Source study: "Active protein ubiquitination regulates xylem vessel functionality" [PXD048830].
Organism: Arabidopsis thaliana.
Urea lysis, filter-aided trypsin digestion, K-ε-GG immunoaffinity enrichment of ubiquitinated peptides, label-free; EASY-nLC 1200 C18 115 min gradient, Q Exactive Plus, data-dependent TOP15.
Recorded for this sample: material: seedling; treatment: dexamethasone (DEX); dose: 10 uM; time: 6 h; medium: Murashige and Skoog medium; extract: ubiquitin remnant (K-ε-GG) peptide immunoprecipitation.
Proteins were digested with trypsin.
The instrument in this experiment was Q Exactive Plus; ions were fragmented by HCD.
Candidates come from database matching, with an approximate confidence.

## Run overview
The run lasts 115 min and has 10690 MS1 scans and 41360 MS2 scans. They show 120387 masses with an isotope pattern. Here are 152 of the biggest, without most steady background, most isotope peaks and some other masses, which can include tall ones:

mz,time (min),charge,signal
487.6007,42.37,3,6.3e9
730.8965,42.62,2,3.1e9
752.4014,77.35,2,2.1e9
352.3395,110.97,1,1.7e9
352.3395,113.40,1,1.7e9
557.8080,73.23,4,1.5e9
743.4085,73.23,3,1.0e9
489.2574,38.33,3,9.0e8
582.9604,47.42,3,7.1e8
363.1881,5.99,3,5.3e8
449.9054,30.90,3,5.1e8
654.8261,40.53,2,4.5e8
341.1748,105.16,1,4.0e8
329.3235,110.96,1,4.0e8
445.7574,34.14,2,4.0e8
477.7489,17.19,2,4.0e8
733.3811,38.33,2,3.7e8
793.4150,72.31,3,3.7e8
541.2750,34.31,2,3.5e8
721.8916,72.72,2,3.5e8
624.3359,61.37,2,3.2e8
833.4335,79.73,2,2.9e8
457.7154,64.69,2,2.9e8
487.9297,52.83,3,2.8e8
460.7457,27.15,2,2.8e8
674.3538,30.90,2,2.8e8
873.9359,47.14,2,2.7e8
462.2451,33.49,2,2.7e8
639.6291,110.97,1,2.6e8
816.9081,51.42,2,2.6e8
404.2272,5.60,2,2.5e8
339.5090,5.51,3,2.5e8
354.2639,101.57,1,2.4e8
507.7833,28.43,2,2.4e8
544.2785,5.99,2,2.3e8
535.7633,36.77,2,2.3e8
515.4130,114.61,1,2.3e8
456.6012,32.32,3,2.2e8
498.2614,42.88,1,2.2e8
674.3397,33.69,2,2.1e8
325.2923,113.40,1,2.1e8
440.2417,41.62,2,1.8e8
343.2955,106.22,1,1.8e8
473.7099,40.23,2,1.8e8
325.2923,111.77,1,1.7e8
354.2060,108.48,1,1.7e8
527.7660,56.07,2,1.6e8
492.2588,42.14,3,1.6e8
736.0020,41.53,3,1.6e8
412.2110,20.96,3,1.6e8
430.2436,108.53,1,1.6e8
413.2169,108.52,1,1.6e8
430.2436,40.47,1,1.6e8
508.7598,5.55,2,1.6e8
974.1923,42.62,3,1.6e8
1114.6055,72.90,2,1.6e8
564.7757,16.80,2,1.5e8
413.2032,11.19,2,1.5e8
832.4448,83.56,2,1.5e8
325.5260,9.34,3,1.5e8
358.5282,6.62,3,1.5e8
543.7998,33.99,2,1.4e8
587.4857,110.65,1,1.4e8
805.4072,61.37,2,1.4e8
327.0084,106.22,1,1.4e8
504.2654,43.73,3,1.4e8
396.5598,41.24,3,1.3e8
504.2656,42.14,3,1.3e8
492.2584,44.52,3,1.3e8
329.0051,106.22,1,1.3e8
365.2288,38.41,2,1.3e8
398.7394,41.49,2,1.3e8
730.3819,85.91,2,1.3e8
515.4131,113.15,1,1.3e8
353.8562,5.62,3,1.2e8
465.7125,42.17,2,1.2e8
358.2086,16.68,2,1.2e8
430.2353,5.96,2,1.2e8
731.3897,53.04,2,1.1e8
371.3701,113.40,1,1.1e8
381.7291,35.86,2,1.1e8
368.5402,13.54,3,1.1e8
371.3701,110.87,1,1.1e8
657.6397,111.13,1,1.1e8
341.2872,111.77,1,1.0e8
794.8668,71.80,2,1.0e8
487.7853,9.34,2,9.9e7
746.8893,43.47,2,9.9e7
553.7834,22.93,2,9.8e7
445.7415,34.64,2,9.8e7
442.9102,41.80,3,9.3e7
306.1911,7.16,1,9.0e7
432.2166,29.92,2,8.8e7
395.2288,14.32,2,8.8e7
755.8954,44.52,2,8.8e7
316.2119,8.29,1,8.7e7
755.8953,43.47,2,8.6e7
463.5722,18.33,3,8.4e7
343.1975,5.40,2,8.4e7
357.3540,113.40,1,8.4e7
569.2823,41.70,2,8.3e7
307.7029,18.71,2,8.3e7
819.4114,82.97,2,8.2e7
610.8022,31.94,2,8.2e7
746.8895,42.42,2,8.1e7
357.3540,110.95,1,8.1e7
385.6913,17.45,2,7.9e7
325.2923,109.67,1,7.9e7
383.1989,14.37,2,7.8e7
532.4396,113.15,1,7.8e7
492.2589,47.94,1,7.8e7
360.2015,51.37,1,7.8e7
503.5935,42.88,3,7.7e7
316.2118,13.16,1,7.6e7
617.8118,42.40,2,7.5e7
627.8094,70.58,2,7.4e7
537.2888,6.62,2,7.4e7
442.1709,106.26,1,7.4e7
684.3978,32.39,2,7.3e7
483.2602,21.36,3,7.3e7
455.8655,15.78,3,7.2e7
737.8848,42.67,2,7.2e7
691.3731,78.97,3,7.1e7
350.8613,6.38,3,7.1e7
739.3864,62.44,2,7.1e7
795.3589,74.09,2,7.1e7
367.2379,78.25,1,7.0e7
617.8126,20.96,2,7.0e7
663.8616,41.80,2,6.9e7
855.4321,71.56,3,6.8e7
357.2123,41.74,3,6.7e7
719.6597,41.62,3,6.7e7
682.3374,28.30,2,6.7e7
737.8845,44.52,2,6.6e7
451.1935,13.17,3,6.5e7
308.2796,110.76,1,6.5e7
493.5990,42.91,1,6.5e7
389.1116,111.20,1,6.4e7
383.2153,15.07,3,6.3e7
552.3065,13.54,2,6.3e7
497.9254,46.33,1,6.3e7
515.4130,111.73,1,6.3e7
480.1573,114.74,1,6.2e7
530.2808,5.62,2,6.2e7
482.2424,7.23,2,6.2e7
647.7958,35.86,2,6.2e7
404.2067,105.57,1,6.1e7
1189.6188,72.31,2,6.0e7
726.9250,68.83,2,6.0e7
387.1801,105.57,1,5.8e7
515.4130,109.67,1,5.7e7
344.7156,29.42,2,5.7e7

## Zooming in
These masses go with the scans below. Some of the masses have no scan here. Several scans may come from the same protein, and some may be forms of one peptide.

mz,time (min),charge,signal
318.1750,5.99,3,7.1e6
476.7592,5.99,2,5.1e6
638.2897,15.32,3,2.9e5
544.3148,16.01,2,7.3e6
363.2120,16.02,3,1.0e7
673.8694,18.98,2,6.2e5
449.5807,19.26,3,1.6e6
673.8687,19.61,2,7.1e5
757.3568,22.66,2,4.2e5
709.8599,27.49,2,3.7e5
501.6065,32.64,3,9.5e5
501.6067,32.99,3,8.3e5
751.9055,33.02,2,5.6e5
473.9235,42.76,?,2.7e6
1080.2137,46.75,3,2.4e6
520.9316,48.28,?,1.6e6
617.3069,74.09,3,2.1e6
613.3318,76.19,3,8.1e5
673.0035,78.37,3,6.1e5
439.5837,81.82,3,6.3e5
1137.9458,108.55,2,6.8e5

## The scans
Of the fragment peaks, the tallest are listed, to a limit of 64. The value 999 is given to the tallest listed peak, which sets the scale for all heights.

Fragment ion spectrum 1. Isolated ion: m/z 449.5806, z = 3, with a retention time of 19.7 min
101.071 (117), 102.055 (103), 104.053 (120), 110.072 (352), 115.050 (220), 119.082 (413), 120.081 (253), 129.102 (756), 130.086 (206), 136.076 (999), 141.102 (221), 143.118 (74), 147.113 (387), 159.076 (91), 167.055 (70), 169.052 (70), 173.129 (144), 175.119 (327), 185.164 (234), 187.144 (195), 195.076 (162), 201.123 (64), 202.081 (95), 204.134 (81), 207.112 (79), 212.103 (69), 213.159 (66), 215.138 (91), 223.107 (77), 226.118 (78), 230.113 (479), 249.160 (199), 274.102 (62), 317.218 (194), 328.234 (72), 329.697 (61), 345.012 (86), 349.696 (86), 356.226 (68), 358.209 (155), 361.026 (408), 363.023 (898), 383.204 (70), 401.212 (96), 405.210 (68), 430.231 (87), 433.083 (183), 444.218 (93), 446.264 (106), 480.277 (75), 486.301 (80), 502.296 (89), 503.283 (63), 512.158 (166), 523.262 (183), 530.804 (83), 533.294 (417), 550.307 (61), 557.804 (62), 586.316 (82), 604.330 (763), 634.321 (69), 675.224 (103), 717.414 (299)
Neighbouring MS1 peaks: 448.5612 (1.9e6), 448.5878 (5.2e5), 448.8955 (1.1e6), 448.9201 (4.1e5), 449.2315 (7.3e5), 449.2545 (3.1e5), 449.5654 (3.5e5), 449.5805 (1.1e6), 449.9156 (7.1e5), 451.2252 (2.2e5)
What it could be:
- TQGTK[GG]IASEGLK | 0.99
Interpreted peaks: 147.113 y1, 317.218 y3, 446.264 y4, 533.294 y5, 604.330 y6, 717.414 y7, 480.277 y8++, 530.804 y9++, 230.113 b2, 129.102 y1-H2O, 130.086 y1-NH3, 586.316 y6-H2O, 550.307 y10-H2O++, 212.103 b2-H2O, 274.102 internal-SEG, 383.204 internal-GTK[GG]-H2O, 401.212 internal-GTK[GG], 101.071 imm. Q, 102.055 imm. E

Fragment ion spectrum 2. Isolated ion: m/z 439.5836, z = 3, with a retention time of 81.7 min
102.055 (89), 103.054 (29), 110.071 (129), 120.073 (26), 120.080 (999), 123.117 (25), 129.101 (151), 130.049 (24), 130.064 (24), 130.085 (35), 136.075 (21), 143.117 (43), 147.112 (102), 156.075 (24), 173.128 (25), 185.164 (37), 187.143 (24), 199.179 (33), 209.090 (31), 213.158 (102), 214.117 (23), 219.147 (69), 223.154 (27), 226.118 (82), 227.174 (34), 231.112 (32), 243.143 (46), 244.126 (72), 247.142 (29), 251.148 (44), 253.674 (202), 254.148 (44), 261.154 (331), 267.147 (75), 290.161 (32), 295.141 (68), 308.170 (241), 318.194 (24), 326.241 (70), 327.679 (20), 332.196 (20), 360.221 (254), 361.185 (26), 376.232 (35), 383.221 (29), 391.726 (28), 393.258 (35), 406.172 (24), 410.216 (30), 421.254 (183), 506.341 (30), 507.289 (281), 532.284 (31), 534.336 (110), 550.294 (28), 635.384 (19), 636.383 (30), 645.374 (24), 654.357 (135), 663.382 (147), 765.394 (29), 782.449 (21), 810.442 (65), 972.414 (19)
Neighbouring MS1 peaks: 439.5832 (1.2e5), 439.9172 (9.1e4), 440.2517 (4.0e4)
What it could be:
- GLHLLEFFVNK | 0.99
Interpreted peaks: 147.112 y1, 261.154 y2, 360.221 y3, 507.289 y4, 254.148 y4++, 654.357 y5, 327.679 y5++, 308.170 b3, 421.254 b4, 534.336 b5, 663.382 b6, 332.196 b6++, 810.442 b7, 129.101 y1-H2O, 130.085 y1-NH3, 243.143 y2-H2O, 244.126 y2-NH3, 765.394 y6-H2O, 290.161 b3-H2O, 645.374 b6-H2O, 143.117 a2, 393.258 a4, 506.341 a5, 635.384 a6, 782.449 a7, 199.179 internal-LL-CO, 214.117 internal-VN, 219.147 internal-FV-CO, 223.154 internal-LH-CO, 227.174 internal-LL, 247.142 internal-FV, 251.148 internal-LH, 267.147 internal-FF-CO, 295.141 internal-FF, 361.185 internal-FVN, 102.055 imm. E, 110.071 imm. H, 120.080 imm. F

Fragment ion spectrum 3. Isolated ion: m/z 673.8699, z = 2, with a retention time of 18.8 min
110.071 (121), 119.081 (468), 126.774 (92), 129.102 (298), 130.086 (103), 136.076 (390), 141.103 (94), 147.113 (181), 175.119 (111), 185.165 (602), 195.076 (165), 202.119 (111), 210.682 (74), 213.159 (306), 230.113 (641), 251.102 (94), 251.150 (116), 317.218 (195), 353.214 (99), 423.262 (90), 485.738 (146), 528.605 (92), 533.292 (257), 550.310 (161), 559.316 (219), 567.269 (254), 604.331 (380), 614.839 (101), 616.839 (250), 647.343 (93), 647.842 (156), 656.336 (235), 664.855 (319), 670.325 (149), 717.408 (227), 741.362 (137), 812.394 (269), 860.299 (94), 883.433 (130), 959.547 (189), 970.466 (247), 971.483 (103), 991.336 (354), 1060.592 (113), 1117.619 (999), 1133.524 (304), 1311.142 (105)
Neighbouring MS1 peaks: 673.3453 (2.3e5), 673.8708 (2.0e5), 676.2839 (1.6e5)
The same neutral mass as scan 1, at another charge. The peaks in common include scan 1's b2, y1, y3, y5, y6 and y7.
What it could be:
- TQGTK[GG]IASEGLK | 0.99
Interpreted peaks: 147.113 y1, 317.218 y3, 533.292 y5, 604.331 y6, 717.408 y7, 959.547 y8, 1060.592 y9, 1117.619 y10, 559.316 y10++, 230.113 b2, 129.102 y1-H2O, 130.086 y1-NH3, 550.310 y10-H2O++, 202.119 a2, 664.855 parent-H2O++

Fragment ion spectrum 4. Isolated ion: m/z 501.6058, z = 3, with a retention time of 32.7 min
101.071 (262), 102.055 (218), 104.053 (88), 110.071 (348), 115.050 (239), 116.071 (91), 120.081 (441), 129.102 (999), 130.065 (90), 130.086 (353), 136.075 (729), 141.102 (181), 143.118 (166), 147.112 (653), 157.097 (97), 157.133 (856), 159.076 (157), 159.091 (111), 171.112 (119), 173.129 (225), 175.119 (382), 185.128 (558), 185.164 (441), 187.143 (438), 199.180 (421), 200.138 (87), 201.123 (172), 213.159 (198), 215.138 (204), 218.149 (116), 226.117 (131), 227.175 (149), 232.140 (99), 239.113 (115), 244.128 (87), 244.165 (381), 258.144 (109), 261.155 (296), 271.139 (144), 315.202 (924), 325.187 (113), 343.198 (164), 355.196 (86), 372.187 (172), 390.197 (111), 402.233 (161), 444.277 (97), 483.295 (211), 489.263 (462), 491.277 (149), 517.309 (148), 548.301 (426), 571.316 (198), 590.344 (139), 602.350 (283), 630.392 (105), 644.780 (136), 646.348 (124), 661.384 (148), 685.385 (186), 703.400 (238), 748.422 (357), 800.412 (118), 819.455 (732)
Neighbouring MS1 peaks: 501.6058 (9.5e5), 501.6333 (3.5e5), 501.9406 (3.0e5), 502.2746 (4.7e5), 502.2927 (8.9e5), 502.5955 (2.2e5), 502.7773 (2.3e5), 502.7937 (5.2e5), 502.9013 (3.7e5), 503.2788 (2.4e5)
What it could be:
- VLK[GG]DETTLVENK | 0.99
Interpreted peaks: 147.112 y1, 261.155 y2, 390.197 y3, 489.263 y4, 602.350 y5, 703.400 y6, 213.159 b2, 800.412 b6, 129.102 y1-H2O, 130.086 y1-NH3, 244.128 y2-NH3, 372.187 y3-H2O, 685.385 y6-H2O, 343.198 y6-H2O++, 548.301 b9-H2O++, 185.164 a2, 102.055 imm. E

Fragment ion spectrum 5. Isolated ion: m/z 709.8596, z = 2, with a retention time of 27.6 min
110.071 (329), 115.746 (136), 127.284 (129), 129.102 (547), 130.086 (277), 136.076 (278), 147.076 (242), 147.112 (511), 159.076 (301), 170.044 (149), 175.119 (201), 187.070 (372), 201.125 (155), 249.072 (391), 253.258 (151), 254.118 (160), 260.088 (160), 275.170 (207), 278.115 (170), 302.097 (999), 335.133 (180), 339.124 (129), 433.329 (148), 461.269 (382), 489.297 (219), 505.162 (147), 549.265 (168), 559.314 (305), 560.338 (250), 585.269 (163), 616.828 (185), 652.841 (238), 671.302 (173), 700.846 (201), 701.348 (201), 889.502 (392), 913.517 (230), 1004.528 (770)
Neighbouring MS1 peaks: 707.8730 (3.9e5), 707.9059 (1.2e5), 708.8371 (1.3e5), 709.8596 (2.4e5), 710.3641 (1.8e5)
What it could be:
- DADLDSK[GG]ATLQK | 0.99
Interpreted peaks: 147.112 y1, 275.170 y2, 489.297 y4, 560.338 y5, 889.502 y7, 1004.528 y8, 559.314 y9++, 616.828 y10++, 187.070 b2, 302.097 b3, 129.102 y1-H2O, 130.086 y1-NH3, 159.076 a2, 700.846 parent-H2O++, 701.348 parent-NH3++

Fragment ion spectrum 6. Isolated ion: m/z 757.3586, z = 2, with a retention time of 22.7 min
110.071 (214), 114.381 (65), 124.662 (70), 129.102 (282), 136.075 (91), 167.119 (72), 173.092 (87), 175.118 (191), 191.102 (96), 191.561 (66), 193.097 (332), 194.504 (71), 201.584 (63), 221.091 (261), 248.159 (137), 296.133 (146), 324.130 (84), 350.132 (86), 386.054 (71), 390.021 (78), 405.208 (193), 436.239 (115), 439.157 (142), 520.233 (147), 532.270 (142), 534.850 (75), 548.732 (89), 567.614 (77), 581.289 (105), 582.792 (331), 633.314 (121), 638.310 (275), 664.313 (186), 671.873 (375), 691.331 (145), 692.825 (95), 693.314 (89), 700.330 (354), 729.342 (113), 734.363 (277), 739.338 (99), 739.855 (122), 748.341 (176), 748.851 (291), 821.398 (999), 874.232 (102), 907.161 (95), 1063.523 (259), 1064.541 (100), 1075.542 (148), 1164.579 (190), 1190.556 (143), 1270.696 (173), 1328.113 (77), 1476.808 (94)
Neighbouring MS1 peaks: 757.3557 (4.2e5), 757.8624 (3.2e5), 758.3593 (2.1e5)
What it could be:
- GYETK[GG]STLDTER | 0.99
Interpreted peaks: 175.118 y1, 405.208 y3, 520.233 y4, 633.314 y5, 734.363 y6, 821.398 y7, 1063.523 y8, 532.270 y8++, 1164.579 y9, 582.792 y9++, 221.091 b2, 350.132 b3, 693.314 b5, 638.310 y10-H2O++, 193.097 a2, 136.075 imm. Y

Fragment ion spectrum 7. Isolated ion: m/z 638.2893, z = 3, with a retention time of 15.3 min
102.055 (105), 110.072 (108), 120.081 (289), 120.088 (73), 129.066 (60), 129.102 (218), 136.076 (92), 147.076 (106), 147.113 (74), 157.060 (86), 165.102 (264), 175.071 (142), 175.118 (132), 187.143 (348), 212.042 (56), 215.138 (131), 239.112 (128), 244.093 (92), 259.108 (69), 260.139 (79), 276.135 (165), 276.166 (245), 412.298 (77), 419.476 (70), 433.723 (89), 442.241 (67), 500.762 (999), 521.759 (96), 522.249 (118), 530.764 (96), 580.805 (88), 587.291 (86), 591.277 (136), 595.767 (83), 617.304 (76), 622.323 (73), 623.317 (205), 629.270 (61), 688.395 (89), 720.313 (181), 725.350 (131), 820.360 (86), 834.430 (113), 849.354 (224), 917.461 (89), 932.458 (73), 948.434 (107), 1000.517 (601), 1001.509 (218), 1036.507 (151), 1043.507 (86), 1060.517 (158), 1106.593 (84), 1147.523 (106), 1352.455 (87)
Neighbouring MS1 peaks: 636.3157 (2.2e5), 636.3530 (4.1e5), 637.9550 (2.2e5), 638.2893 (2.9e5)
What it could be:
- SSSSSSK[GG]AQVEETDEAR at M+1 | 0.90
Interpreted peaks: 175.118 y1, 591.277 y5, 720.313 y6, 849.354 y7, 948.434 y8, 1147.523 y10, 175.071 b2, 157.060 b2-H2O, 244.093 b3-H2O, 147.076 a2, 102.055 imm. E

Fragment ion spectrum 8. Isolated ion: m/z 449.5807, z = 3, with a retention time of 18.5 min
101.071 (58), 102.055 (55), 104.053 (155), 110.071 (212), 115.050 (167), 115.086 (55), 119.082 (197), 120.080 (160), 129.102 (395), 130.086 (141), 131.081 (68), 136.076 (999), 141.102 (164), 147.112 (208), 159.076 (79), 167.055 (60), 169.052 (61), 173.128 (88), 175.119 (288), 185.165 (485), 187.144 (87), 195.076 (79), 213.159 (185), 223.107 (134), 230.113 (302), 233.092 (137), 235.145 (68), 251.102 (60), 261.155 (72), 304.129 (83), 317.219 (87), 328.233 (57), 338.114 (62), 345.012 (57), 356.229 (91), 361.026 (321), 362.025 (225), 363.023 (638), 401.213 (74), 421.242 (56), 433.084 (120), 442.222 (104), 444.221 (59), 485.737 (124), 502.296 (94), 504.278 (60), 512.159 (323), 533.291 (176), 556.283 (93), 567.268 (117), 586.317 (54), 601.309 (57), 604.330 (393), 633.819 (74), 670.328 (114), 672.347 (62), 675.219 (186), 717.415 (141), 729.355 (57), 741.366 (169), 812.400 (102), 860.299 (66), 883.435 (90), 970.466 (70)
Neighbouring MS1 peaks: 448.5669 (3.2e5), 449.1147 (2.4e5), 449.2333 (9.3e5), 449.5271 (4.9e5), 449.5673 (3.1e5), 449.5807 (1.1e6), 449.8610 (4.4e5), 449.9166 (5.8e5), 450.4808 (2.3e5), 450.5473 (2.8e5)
The same precursor as scan 1. Shared peaks include scan 1's b2, y1, y3, y5, y6 and y7.
What it could be:
- TQGTK[GG]IASEGLK | 0.99
Interpreted peaks: 147.112 y1, 317.219 y3, 533.291 y5, 604.330 y6, 717.415 y7, 230.113 b2, 129.102 y1-H2O, 130.086 y1-NH3, 586.317 y6-H2O, 101.071 imm. Q, 102.055 imm. E
Apparently also in the isolation window: LVYSAAANASHNK/3 at m/z 449.23, with 213.159 b2, 261.155 y2, 556.283 y5, 670.328 y6, 741.366 y7, 812.400 y8, 883.435 y9, 970.466 y10

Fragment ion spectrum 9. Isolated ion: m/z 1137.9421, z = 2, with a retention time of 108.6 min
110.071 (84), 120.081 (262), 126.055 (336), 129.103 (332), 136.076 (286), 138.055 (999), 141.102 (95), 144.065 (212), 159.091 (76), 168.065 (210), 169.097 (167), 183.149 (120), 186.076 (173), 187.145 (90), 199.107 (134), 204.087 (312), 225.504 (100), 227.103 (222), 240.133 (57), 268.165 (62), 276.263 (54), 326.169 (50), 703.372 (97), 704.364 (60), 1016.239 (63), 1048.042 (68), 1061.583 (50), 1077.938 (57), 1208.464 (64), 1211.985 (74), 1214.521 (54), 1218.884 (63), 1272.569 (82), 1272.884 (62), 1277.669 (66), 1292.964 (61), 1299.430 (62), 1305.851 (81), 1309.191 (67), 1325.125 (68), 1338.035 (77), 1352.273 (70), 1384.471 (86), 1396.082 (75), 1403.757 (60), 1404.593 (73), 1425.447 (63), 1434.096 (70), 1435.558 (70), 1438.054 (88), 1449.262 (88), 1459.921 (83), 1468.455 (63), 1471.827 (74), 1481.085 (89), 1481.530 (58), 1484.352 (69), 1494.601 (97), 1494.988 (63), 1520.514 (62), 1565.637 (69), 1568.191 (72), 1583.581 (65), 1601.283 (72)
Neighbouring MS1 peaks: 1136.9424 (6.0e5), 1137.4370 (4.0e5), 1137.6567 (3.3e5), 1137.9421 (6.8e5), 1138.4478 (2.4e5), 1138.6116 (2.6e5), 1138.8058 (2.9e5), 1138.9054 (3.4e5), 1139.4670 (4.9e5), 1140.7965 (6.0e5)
What it could be: not identified

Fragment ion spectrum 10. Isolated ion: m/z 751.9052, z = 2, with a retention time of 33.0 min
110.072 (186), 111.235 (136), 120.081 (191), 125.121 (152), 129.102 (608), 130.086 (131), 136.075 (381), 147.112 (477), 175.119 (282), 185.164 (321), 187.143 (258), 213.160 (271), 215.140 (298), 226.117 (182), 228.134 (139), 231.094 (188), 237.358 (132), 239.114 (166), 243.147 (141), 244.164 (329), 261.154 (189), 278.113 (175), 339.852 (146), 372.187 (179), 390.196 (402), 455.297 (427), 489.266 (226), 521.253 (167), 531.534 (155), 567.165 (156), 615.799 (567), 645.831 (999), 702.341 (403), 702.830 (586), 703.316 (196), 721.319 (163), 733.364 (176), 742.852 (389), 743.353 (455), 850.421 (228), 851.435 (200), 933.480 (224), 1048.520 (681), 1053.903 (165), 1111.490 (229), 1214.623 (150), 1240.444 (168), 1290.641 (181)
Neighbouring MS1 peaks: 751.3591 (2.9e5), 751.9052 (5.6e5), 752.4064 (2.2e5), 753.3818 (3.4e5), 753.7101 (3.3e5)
The same neutral mass as scan 4, at another charge and at about the same time. Shared peaks include that scan's b2, y1, y2, y3 and y4.
What it could be:
- VLK[GG]DETTLVENK | 0.99
Interpreted peaks: 147.112 y1, 261.154 y2, 390.196 y3, 489.266 y4, 933.480 y8, 1048.520 y9, 1290.641 y10, 645.831 y10++, 213.160 b2, 455.297 b3, 129.102 y1-H2O, 130.086 y1-NH3, 243.147 y2-H2O, 372.187 y3-H2O, 185.164 a2

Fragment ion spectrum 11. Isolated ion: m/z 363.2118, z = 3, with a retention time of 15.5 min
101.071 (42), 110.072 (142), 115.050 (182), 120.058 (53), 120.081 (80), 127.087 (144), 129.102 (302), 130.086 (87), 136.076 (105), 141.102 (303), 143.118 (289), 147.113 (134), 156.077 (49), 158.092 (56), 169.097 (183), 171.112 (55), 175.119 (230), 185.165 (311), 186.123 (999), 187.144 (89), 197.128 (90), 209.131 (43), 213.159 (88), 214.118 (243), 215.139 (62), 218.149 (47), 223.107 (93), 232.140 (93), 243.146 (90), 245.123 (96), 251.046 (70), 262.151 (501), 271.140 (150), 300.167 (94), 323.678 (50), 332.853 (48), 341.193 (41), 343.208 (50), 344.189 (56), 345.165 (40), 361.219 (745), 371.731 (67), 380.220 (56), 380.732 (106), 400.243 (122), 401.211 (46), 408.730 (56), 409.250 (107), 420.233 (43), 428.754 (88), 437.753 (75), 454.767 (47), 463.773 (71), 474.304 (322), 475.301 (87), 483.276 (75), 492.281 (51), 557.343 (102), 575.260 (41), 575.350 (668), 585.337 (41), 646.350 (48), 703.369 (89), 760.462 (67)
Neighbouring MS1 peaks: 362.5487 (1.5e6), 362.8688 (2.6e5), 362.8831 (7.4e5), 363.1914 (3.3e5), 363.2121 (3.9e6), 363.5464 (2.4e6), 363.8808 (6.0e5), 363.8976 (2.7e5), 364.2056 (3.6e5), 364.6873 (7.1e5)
What it could be:
- NVGK[GG]TLVSR | 0.99
Interpreted peaks: 175.119 y1, 262.151 y2, 361.219 y3, 474.304 y4, 575.350 y5, 409.250 y6++, 214.118 b2, 271.140 b3, 158.092 y1-NH3, 245.123 y2-NH3, 343.208 y3-H2O, 344.189 y3-NH3, 557.343 y5-H2O, 400.243 y6-H2O++, 428.754 y7-H2O++, 186.123 a2, 243.146 a3, 185.165 internal-LV-CO, 187.144 internal-TL-CO, 197.128 internal-TL-H2O, 213.159 internal-LV, 215.139 internal-TL, 300.167 internal-GK[GG], 401.211 internal-GK[GG]T

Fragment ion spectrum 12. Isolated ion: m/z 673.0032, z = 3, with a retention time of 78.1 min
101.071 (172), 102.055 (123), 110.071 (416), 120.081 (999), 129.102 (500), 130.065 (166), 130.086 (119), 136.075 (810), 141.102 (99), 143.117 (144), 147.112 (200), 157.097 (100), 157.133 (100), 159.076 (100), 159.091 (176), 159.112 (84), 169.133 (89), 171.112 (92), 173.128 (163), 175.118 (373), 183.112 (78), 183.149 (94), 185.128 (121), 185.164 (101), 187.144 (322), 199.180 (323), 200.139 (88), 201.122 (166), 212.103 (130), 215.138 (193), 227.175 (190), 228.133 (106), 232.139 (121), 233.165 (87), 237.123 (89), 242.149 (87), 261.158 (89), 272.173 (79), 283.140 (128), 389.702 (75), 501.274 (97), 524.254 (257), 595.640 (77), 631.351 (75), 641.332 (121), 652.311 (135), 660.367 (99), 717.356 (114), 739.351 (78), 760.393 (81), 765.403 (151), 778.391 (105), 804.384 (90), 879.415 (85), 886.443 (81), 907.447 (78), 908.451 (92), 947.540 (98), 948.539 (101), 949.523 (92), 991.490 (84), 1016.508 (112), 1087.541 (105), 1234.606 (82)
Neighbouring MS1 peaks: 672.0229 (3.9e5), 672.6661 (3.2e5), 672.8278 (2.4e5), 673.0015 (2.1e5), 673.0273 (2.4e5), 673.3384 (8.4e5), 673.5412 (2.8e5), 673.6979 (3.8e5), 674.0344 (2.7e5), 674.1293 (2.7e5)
What it could be: no confident match

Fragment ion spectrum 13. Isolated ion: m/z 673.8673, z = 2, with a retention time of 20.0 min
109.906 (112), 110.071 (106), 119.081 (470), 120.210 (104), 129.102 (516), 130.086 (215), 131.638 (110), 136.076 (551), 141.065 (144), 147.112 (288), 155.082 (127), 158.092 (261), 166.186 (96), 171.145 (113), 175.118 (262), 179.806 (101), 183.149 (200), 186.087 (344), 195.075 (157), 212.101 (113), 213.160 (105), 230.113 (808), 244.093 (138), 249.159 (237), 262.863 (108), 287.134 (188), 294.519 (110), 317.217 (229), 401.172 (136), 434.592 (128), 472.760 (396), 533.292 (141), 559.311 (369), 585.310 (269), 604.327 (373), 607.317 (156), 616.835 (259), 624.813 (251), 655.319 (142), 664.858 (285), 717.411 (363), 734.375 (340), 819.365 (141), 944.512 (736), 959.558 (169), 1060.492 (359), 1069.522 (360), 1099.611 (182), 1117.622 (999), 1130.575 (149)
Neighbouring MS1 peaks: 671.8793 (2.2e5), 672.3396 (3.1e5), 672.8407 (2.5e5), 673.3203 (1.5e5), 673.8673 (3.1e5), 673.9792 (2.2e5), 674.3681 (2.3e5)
Same neutral mass as scan 1, in a different charge state and at about the same time. The peaks in common include scan 1's b2, y1, y3, y5, y6 and y7.
What it could be:
- TQGTK[GG]IASEGLK | 0.99
Interpreted peaks: 147.112 y1, 317.217 y3, 533.292 y5, 604.327 y6, 717.411 y7, 959.558 y8, 1117.622 y10, 559.311 y10++, 230.113 b2, 287.134 b3, 129.102 y1-H2O, 130.086 y1-NH3, 1099.611 y10-H2O, 212.101 b2-H2O, 1069.522 b10-H2O, 664.858 parent-H2O++

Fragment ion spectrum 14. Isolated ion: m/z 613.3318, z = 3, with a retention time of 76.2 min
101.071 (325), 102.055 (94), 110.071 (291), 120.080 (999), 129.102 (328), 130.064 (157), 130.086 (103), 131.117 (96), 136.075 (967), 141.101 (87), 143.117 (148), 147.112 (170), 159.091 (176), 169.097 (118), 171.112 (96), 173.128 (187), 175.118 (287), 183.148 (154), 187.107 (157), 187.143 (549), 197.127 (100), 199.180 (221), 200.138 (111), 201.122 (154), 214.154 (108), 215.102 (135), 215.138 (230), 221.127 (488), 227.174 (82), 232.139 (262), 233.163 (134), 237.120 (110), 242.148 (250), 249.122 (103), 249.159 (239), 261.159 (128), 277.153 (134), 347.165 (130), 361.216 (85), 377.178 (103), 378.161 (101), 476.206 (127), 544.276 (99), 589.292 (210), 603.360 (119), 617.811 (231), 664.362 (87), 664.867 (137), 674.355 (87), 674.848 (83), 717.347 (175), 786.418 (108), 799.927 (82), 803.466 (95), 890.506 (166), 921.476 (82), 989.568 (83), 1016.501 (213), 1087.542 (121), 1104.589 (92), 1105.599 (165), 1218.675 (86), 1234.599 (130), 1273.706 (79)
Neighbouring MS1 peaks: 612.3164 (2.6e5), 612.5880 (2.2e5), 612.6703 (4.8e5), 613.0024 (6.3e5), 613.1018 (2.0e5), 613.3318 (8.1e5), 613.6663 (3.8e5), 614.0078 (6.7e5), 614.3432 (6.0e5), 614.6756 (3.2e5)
What it could be:
- VDYLQIDVSSIK[GG]SVR at M+2 | 0.50
- VDYLQ[Deamidated]IDVSSIK[GG]SVR at M+1 | 0.35
Interpreted peaks under the best match: 175.118 y1, 361.216 y3, 603.360 y4, 803.466 y6, 890.506 y7, 989.568 y8, 1104.589 y9, 215.102 b2, 378.161 b3, 664.362 y11-H2O++, 664.867 y11-NH3++, 1016.501 b9-NH3, 187.107 a2, 101.071 imm. Q, 136.075 imm. Y, 1105.599 y9 13C

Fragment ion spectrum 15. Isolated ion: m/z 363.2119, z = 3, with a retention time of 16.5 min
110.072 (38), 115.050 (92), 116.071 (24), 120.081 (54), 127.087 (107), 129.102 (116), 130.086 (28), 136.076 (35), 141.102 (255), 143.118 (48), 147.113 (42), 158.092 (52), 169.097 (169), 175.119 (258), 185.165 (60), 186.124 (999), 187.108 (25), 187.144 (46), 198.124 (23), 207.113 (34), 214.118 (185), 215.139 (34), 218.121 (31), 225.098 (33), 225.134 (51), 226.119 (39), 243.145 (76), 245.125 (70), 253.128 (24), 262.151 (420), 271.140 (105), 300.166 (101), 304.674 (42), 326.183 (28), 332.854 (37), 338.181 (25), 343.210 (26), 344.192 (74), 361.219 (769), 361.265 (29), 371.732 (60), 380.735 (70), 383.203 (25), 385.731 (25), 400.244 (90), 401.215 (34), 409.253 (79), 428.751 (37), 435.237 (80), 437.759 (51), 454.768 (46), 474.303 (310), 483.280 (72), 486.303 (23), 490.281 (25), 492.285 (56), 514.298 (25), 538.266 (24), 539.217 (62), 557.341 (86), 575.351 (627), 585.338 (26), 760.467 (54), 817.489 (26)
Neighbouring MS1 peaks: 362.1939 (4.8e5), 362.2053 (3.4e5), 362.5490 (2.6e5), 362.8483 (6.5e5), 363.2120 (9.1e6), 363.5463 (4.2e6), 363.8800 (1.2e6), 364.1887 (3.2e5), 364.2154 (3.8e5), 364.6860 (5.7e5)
The same precursor as scan 11. The peaks in common include that scan's b2, b3, y1, y2, y3, y4 and y5.
What it could be:
- NVGK[GG]TLVSR | 0.99
Interpreted peaks: 175.119 y1, 262.151 y2, 361.219 y3, 474.303 y4, 575.351 y5, 817.489 y6, 437.759 y7++, 214.118 b2, 271.140 b3, 158.092 y1-NH3, 245.125 y2-NH3, 343.210 y3-H2O, 344.192 y3-NH3, 557.341 y5-H2O, 400.244 y6-H2O++, 428.751 y7-H2O++, 253.128 b3-H2O, 186.124 a2, 243.145 a3, 169.097 internal-VS-H2O, 187.108 internal-VS, 187.144 internal-TL-CO, 215.139 internal-TL, 300.166 internal-GK[GG], 383.203 internal-GK[GG]T-H2O, 401.215 internal-GK[GG]T, 514.298 internal-GK[GG]TL

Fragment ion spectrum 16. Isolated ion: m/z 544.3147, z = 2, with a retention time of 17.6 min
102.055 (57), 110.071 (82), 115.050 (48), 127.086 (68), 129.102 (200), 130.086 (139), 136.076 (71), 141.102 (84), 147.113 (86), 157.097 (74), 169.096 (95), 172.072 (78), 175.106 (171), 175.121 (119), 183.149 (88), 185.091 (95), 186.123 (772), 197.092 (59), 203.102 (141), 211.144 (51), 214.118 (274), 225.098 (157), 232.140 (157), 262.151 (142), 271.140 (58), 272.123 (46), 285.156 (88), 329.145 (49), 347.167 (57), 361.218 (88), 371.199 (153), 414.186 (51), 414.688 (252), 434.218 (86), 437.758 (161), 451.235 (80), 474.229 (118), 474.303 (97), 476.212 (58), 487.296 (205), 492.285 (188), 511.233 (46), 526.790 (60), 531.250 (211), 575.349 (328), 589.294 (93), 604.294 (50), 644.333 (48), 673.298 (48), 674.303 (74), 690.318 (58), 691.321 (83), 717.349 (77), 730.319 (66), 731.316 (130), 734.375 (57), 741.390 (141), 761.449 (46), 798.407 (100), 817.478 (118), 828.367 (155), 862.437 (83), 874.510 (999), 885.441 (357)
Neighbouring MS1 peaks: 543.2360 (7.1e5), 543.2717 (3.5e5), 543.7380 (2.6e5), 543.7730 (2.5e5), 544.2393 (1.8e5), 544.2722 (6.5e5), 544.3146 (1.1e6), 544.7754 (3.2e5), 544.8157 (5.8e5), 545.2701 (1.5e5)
Same neutral mass as scan 15, in a different charge state. Shared peaks include scan 15's b2, b3, y1, y2, y3, y4, y5 and y7++.
What it could be:
- NVGK[GG]TLVSR | 0.99
Interpreted peaks: 175.121 y1, 262.151 y2, 361.218 y3, 474.303 y4, 575.349 y5, 874.510 y7, 437.758 y7++, 487.296 y8++, 214.118 b2, 271.140 b3, 197.092 b2-NH3, 186.123 a2

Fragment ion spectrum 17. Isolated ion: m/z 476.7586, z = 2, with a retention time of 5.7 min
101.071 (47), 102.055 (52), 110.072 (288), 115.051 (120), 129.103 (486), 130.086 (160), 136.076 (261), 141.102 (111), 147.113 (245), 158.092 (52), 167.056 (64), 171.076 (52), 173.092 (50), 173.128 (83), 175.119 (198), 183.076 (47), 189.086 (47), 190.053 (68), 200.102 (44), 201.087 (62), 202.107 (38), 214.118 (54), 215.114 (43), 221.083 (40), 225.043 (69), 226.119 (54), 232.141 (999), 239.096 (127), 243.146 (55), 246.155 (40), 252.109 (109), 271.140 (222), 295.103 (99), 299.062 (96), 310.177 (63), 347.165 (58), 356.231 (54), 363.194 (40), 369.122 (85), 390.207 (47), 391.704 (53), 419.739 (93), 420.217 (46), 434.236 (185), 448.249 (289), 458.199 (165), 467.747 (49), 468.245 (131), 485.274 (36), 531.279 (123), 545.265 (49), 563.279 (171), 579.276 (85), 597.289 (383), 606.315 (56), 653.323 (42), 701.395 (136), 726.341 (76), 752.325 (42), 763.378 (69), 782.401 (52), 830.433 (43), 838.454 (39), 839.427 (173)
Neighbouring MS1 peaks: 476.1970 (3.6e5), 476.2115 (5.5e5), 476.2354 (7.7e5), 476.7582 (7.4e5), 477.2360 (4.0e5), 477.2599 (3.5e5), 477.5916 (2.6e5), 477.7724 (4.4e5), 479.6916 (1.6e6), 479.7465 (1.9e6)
What it could be:
- LK[GG]EGTYK | 0.99
Interpreted peaks: 147.113 y1, 310.177 y2, 468.245 y4, 597.289 y5, 839.427 y6, 420.217 y6++, 356.231 b2, 485.274 b3, 129.103 y1-H2O, 130.086 y1-NH3, 579.276 y5-H2O, 102.055 imm. E, 136.076 imm. Y

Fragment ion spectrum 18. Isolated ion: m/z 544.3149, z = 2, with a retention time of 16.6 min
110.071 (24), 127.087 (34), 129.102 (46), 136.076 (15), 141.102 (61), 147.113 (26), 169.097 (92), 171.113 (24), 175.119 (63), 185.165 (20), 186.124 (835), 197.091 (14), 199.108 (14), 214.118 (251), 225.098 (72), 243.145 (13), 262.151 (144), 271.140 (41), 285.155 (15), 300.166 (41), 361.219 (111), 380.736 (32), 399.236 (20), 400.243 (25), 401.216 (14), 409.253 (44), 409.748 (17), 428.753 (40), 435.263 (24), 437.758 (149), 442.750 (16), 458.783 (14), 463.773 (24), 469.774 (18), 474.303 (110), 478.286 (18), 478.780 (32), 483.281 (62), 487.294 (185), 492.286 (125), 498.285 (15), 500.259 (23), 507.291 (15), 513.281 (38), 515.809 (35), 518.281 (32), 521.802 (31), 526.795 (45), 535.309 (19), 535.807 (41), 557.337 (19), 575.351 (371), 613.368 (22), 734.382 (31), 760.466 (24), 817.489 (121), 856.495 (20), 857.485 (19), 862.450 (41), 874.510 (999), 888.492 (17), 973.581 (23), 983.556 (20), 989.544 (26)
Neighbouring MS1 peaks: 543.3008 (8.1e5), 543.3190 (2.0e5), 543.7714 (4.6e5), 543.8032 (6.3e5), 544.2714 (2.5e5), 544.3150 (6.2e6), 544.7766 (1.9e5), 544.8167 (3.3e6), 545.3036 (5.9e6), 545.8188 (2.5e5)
Same precursor as scan 16. Recurring here: that scan's y1, y2, y3, y4, y5, y7, y7++ and y8++.
What it could be:
- NVGK[GG]TLVSR | 0.99
Interpreted peaks: 175.119 y1, 262.151 y2, 361.219 y3, 474.303 y4, 575.351 y5, 817.489 y6, 874.510 y7, 437.758 y7++, 973.581 y8, 487.294 y8++, 214.118 b2, 271.140 b3, 513.281 b4, 557.337 y5-H2O, 400.243 y6-H2O++, 856.495 y7-H2O, 857.485 y7-NH3, 428.753 y7-H2O++, 478.286 y8-H2O++, 478.780 y8-NH3++, 197.091 b2-NH3, 186.124 a2, 243.145 a3, 535.309 parent-H2O++, 300.166 internal-GK[GG], 399.236 internal-VGK[GG], 401.216 internal-GK[GG]T

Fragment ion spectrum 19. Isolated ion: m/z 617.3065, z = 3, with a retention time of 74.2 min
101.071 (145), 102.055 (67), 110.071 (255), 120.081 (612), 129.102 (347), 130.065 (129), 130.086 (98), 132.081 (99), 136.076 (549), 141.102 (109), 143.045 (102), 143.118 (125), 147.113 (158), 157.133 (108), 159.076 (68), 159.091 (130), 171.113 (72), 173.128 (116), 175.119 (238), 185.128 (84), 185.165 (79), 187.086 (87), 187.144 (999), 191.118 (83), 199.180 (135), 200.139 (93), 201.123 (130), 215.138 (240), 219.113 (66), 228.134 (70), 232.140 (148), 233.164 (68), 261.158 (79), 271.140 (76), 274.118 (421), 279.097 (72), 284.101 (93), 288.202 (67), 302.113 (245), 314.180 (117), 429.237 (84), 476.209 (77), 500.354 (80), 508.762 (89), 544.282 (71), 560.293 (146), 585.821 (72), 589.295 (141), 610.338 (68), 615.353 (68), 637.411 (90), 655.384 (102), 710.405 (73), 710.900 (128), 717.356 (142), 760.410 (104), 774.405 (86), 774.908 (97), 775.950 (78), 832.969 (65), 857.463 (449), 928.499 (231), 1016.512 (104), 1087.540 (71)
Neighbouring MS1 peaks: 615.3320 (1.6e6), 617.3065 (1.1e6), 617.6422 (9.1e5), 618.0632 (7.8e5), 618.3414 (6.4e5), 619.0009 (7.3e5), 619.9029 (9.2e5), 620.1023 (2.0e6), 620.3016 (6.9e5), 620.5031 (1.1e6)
What it could be:
- DWYDVK[GG]APSIFTHR at M+1 | 0.99
Interpreted peaks: 175.119 y1, 560.293 y4, 760.410 y6, 857.463 y7, 429.237 y7++, 928.499 y8, 585.821 y9++, 774.405 y12++, 302.113 b2, 284.101 b2-H2O, 274.118 a2, 110.071 imm. H, 120.081 imm. F, 136.076 imm. Y, 159.091 imm. W, 774.908 y12++ 13C

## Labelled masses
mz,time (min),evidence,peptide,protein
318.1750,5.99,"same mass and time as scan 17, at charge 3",LK[GG]EGTYK,PFP-ALPHA1 (or a close relative)
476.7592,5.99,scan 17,LK[GG]EGTYK,PFP-ALPHA1 (or a close relative)
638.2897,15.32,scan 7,SSSSSSK[GG]AQVEETDEAR at M+1,AGD9
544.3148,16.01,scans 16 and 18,NVGK[GG]TLVSR,RPS3AA (or a close relative)
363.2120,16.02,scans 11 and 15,NVGK[GG]TLVSR,RPS3AA (or a close relative)
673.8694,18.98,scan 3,TQGTK[GG]IASEGLK,RPS3AA (or a close relative)
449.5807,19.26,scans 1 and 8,TQGTK[GG]IASEGLK,RPS3AA (or a close relative)
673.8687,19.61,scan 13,TQGTK[GG]IASEGLK,RPS3AA (or a close relative)
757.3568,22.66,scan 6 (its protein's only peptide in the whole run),GYETK[GG]STLDTER,At4g15610 (rests on one peptide)
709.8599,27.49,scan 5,DADLDSK[GG]ATLQK,AGD9
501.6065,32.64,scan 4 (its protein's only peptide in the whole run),VLK[GG]DETTLVENK,RAD23A (rests on one peptide)
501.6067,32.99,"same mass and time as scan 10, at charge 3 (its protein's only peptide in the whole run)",VLK[GG]DETTLVENK,RAD23A (rests on one peptide)
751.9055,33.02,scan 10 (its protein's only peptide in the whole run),VLK[GG]DETTLVENK,RAD23A (rests on one peptide)
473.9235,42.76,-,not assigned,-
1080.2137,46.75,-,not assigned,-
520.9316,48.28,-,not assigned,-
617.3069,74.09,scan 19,DWYDVK[GG]APSIFTHR at M+1,RPS3AA
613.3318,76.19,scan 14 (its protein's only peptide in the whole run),VDYLQIDVSSIK[GG]SVR at M+2 (uncertain),NAD(P)-binding Rossmann-fold superfamily protein (A0A178VUD5) (rests on one peptide)
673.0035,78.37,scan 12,not assigned,-
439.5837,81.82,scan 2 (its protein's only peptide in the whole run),GLHLLEFFVNK,At3g01520 (rests on one peptide)
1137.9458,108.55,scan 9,not assigned,-

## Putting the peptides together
- Scans 1, 3, 8, 11, 13, 15, 16, 18 and 19: 3 peptides of Small ribosomal subunit protein eS1z (RPS3AA, Q9CAV0). These scans cover residues 28-62 of its 262 residues. 2 of the peptides could also come from a close relative.
- Scans 5 and 7: 2 peptides of Probable ADP-ribosylation factor GTPase-activating protein AGD9 (AGD9, Q9FIQ0). These scans cover residues 283-299 and 320-331 of its 402 residues.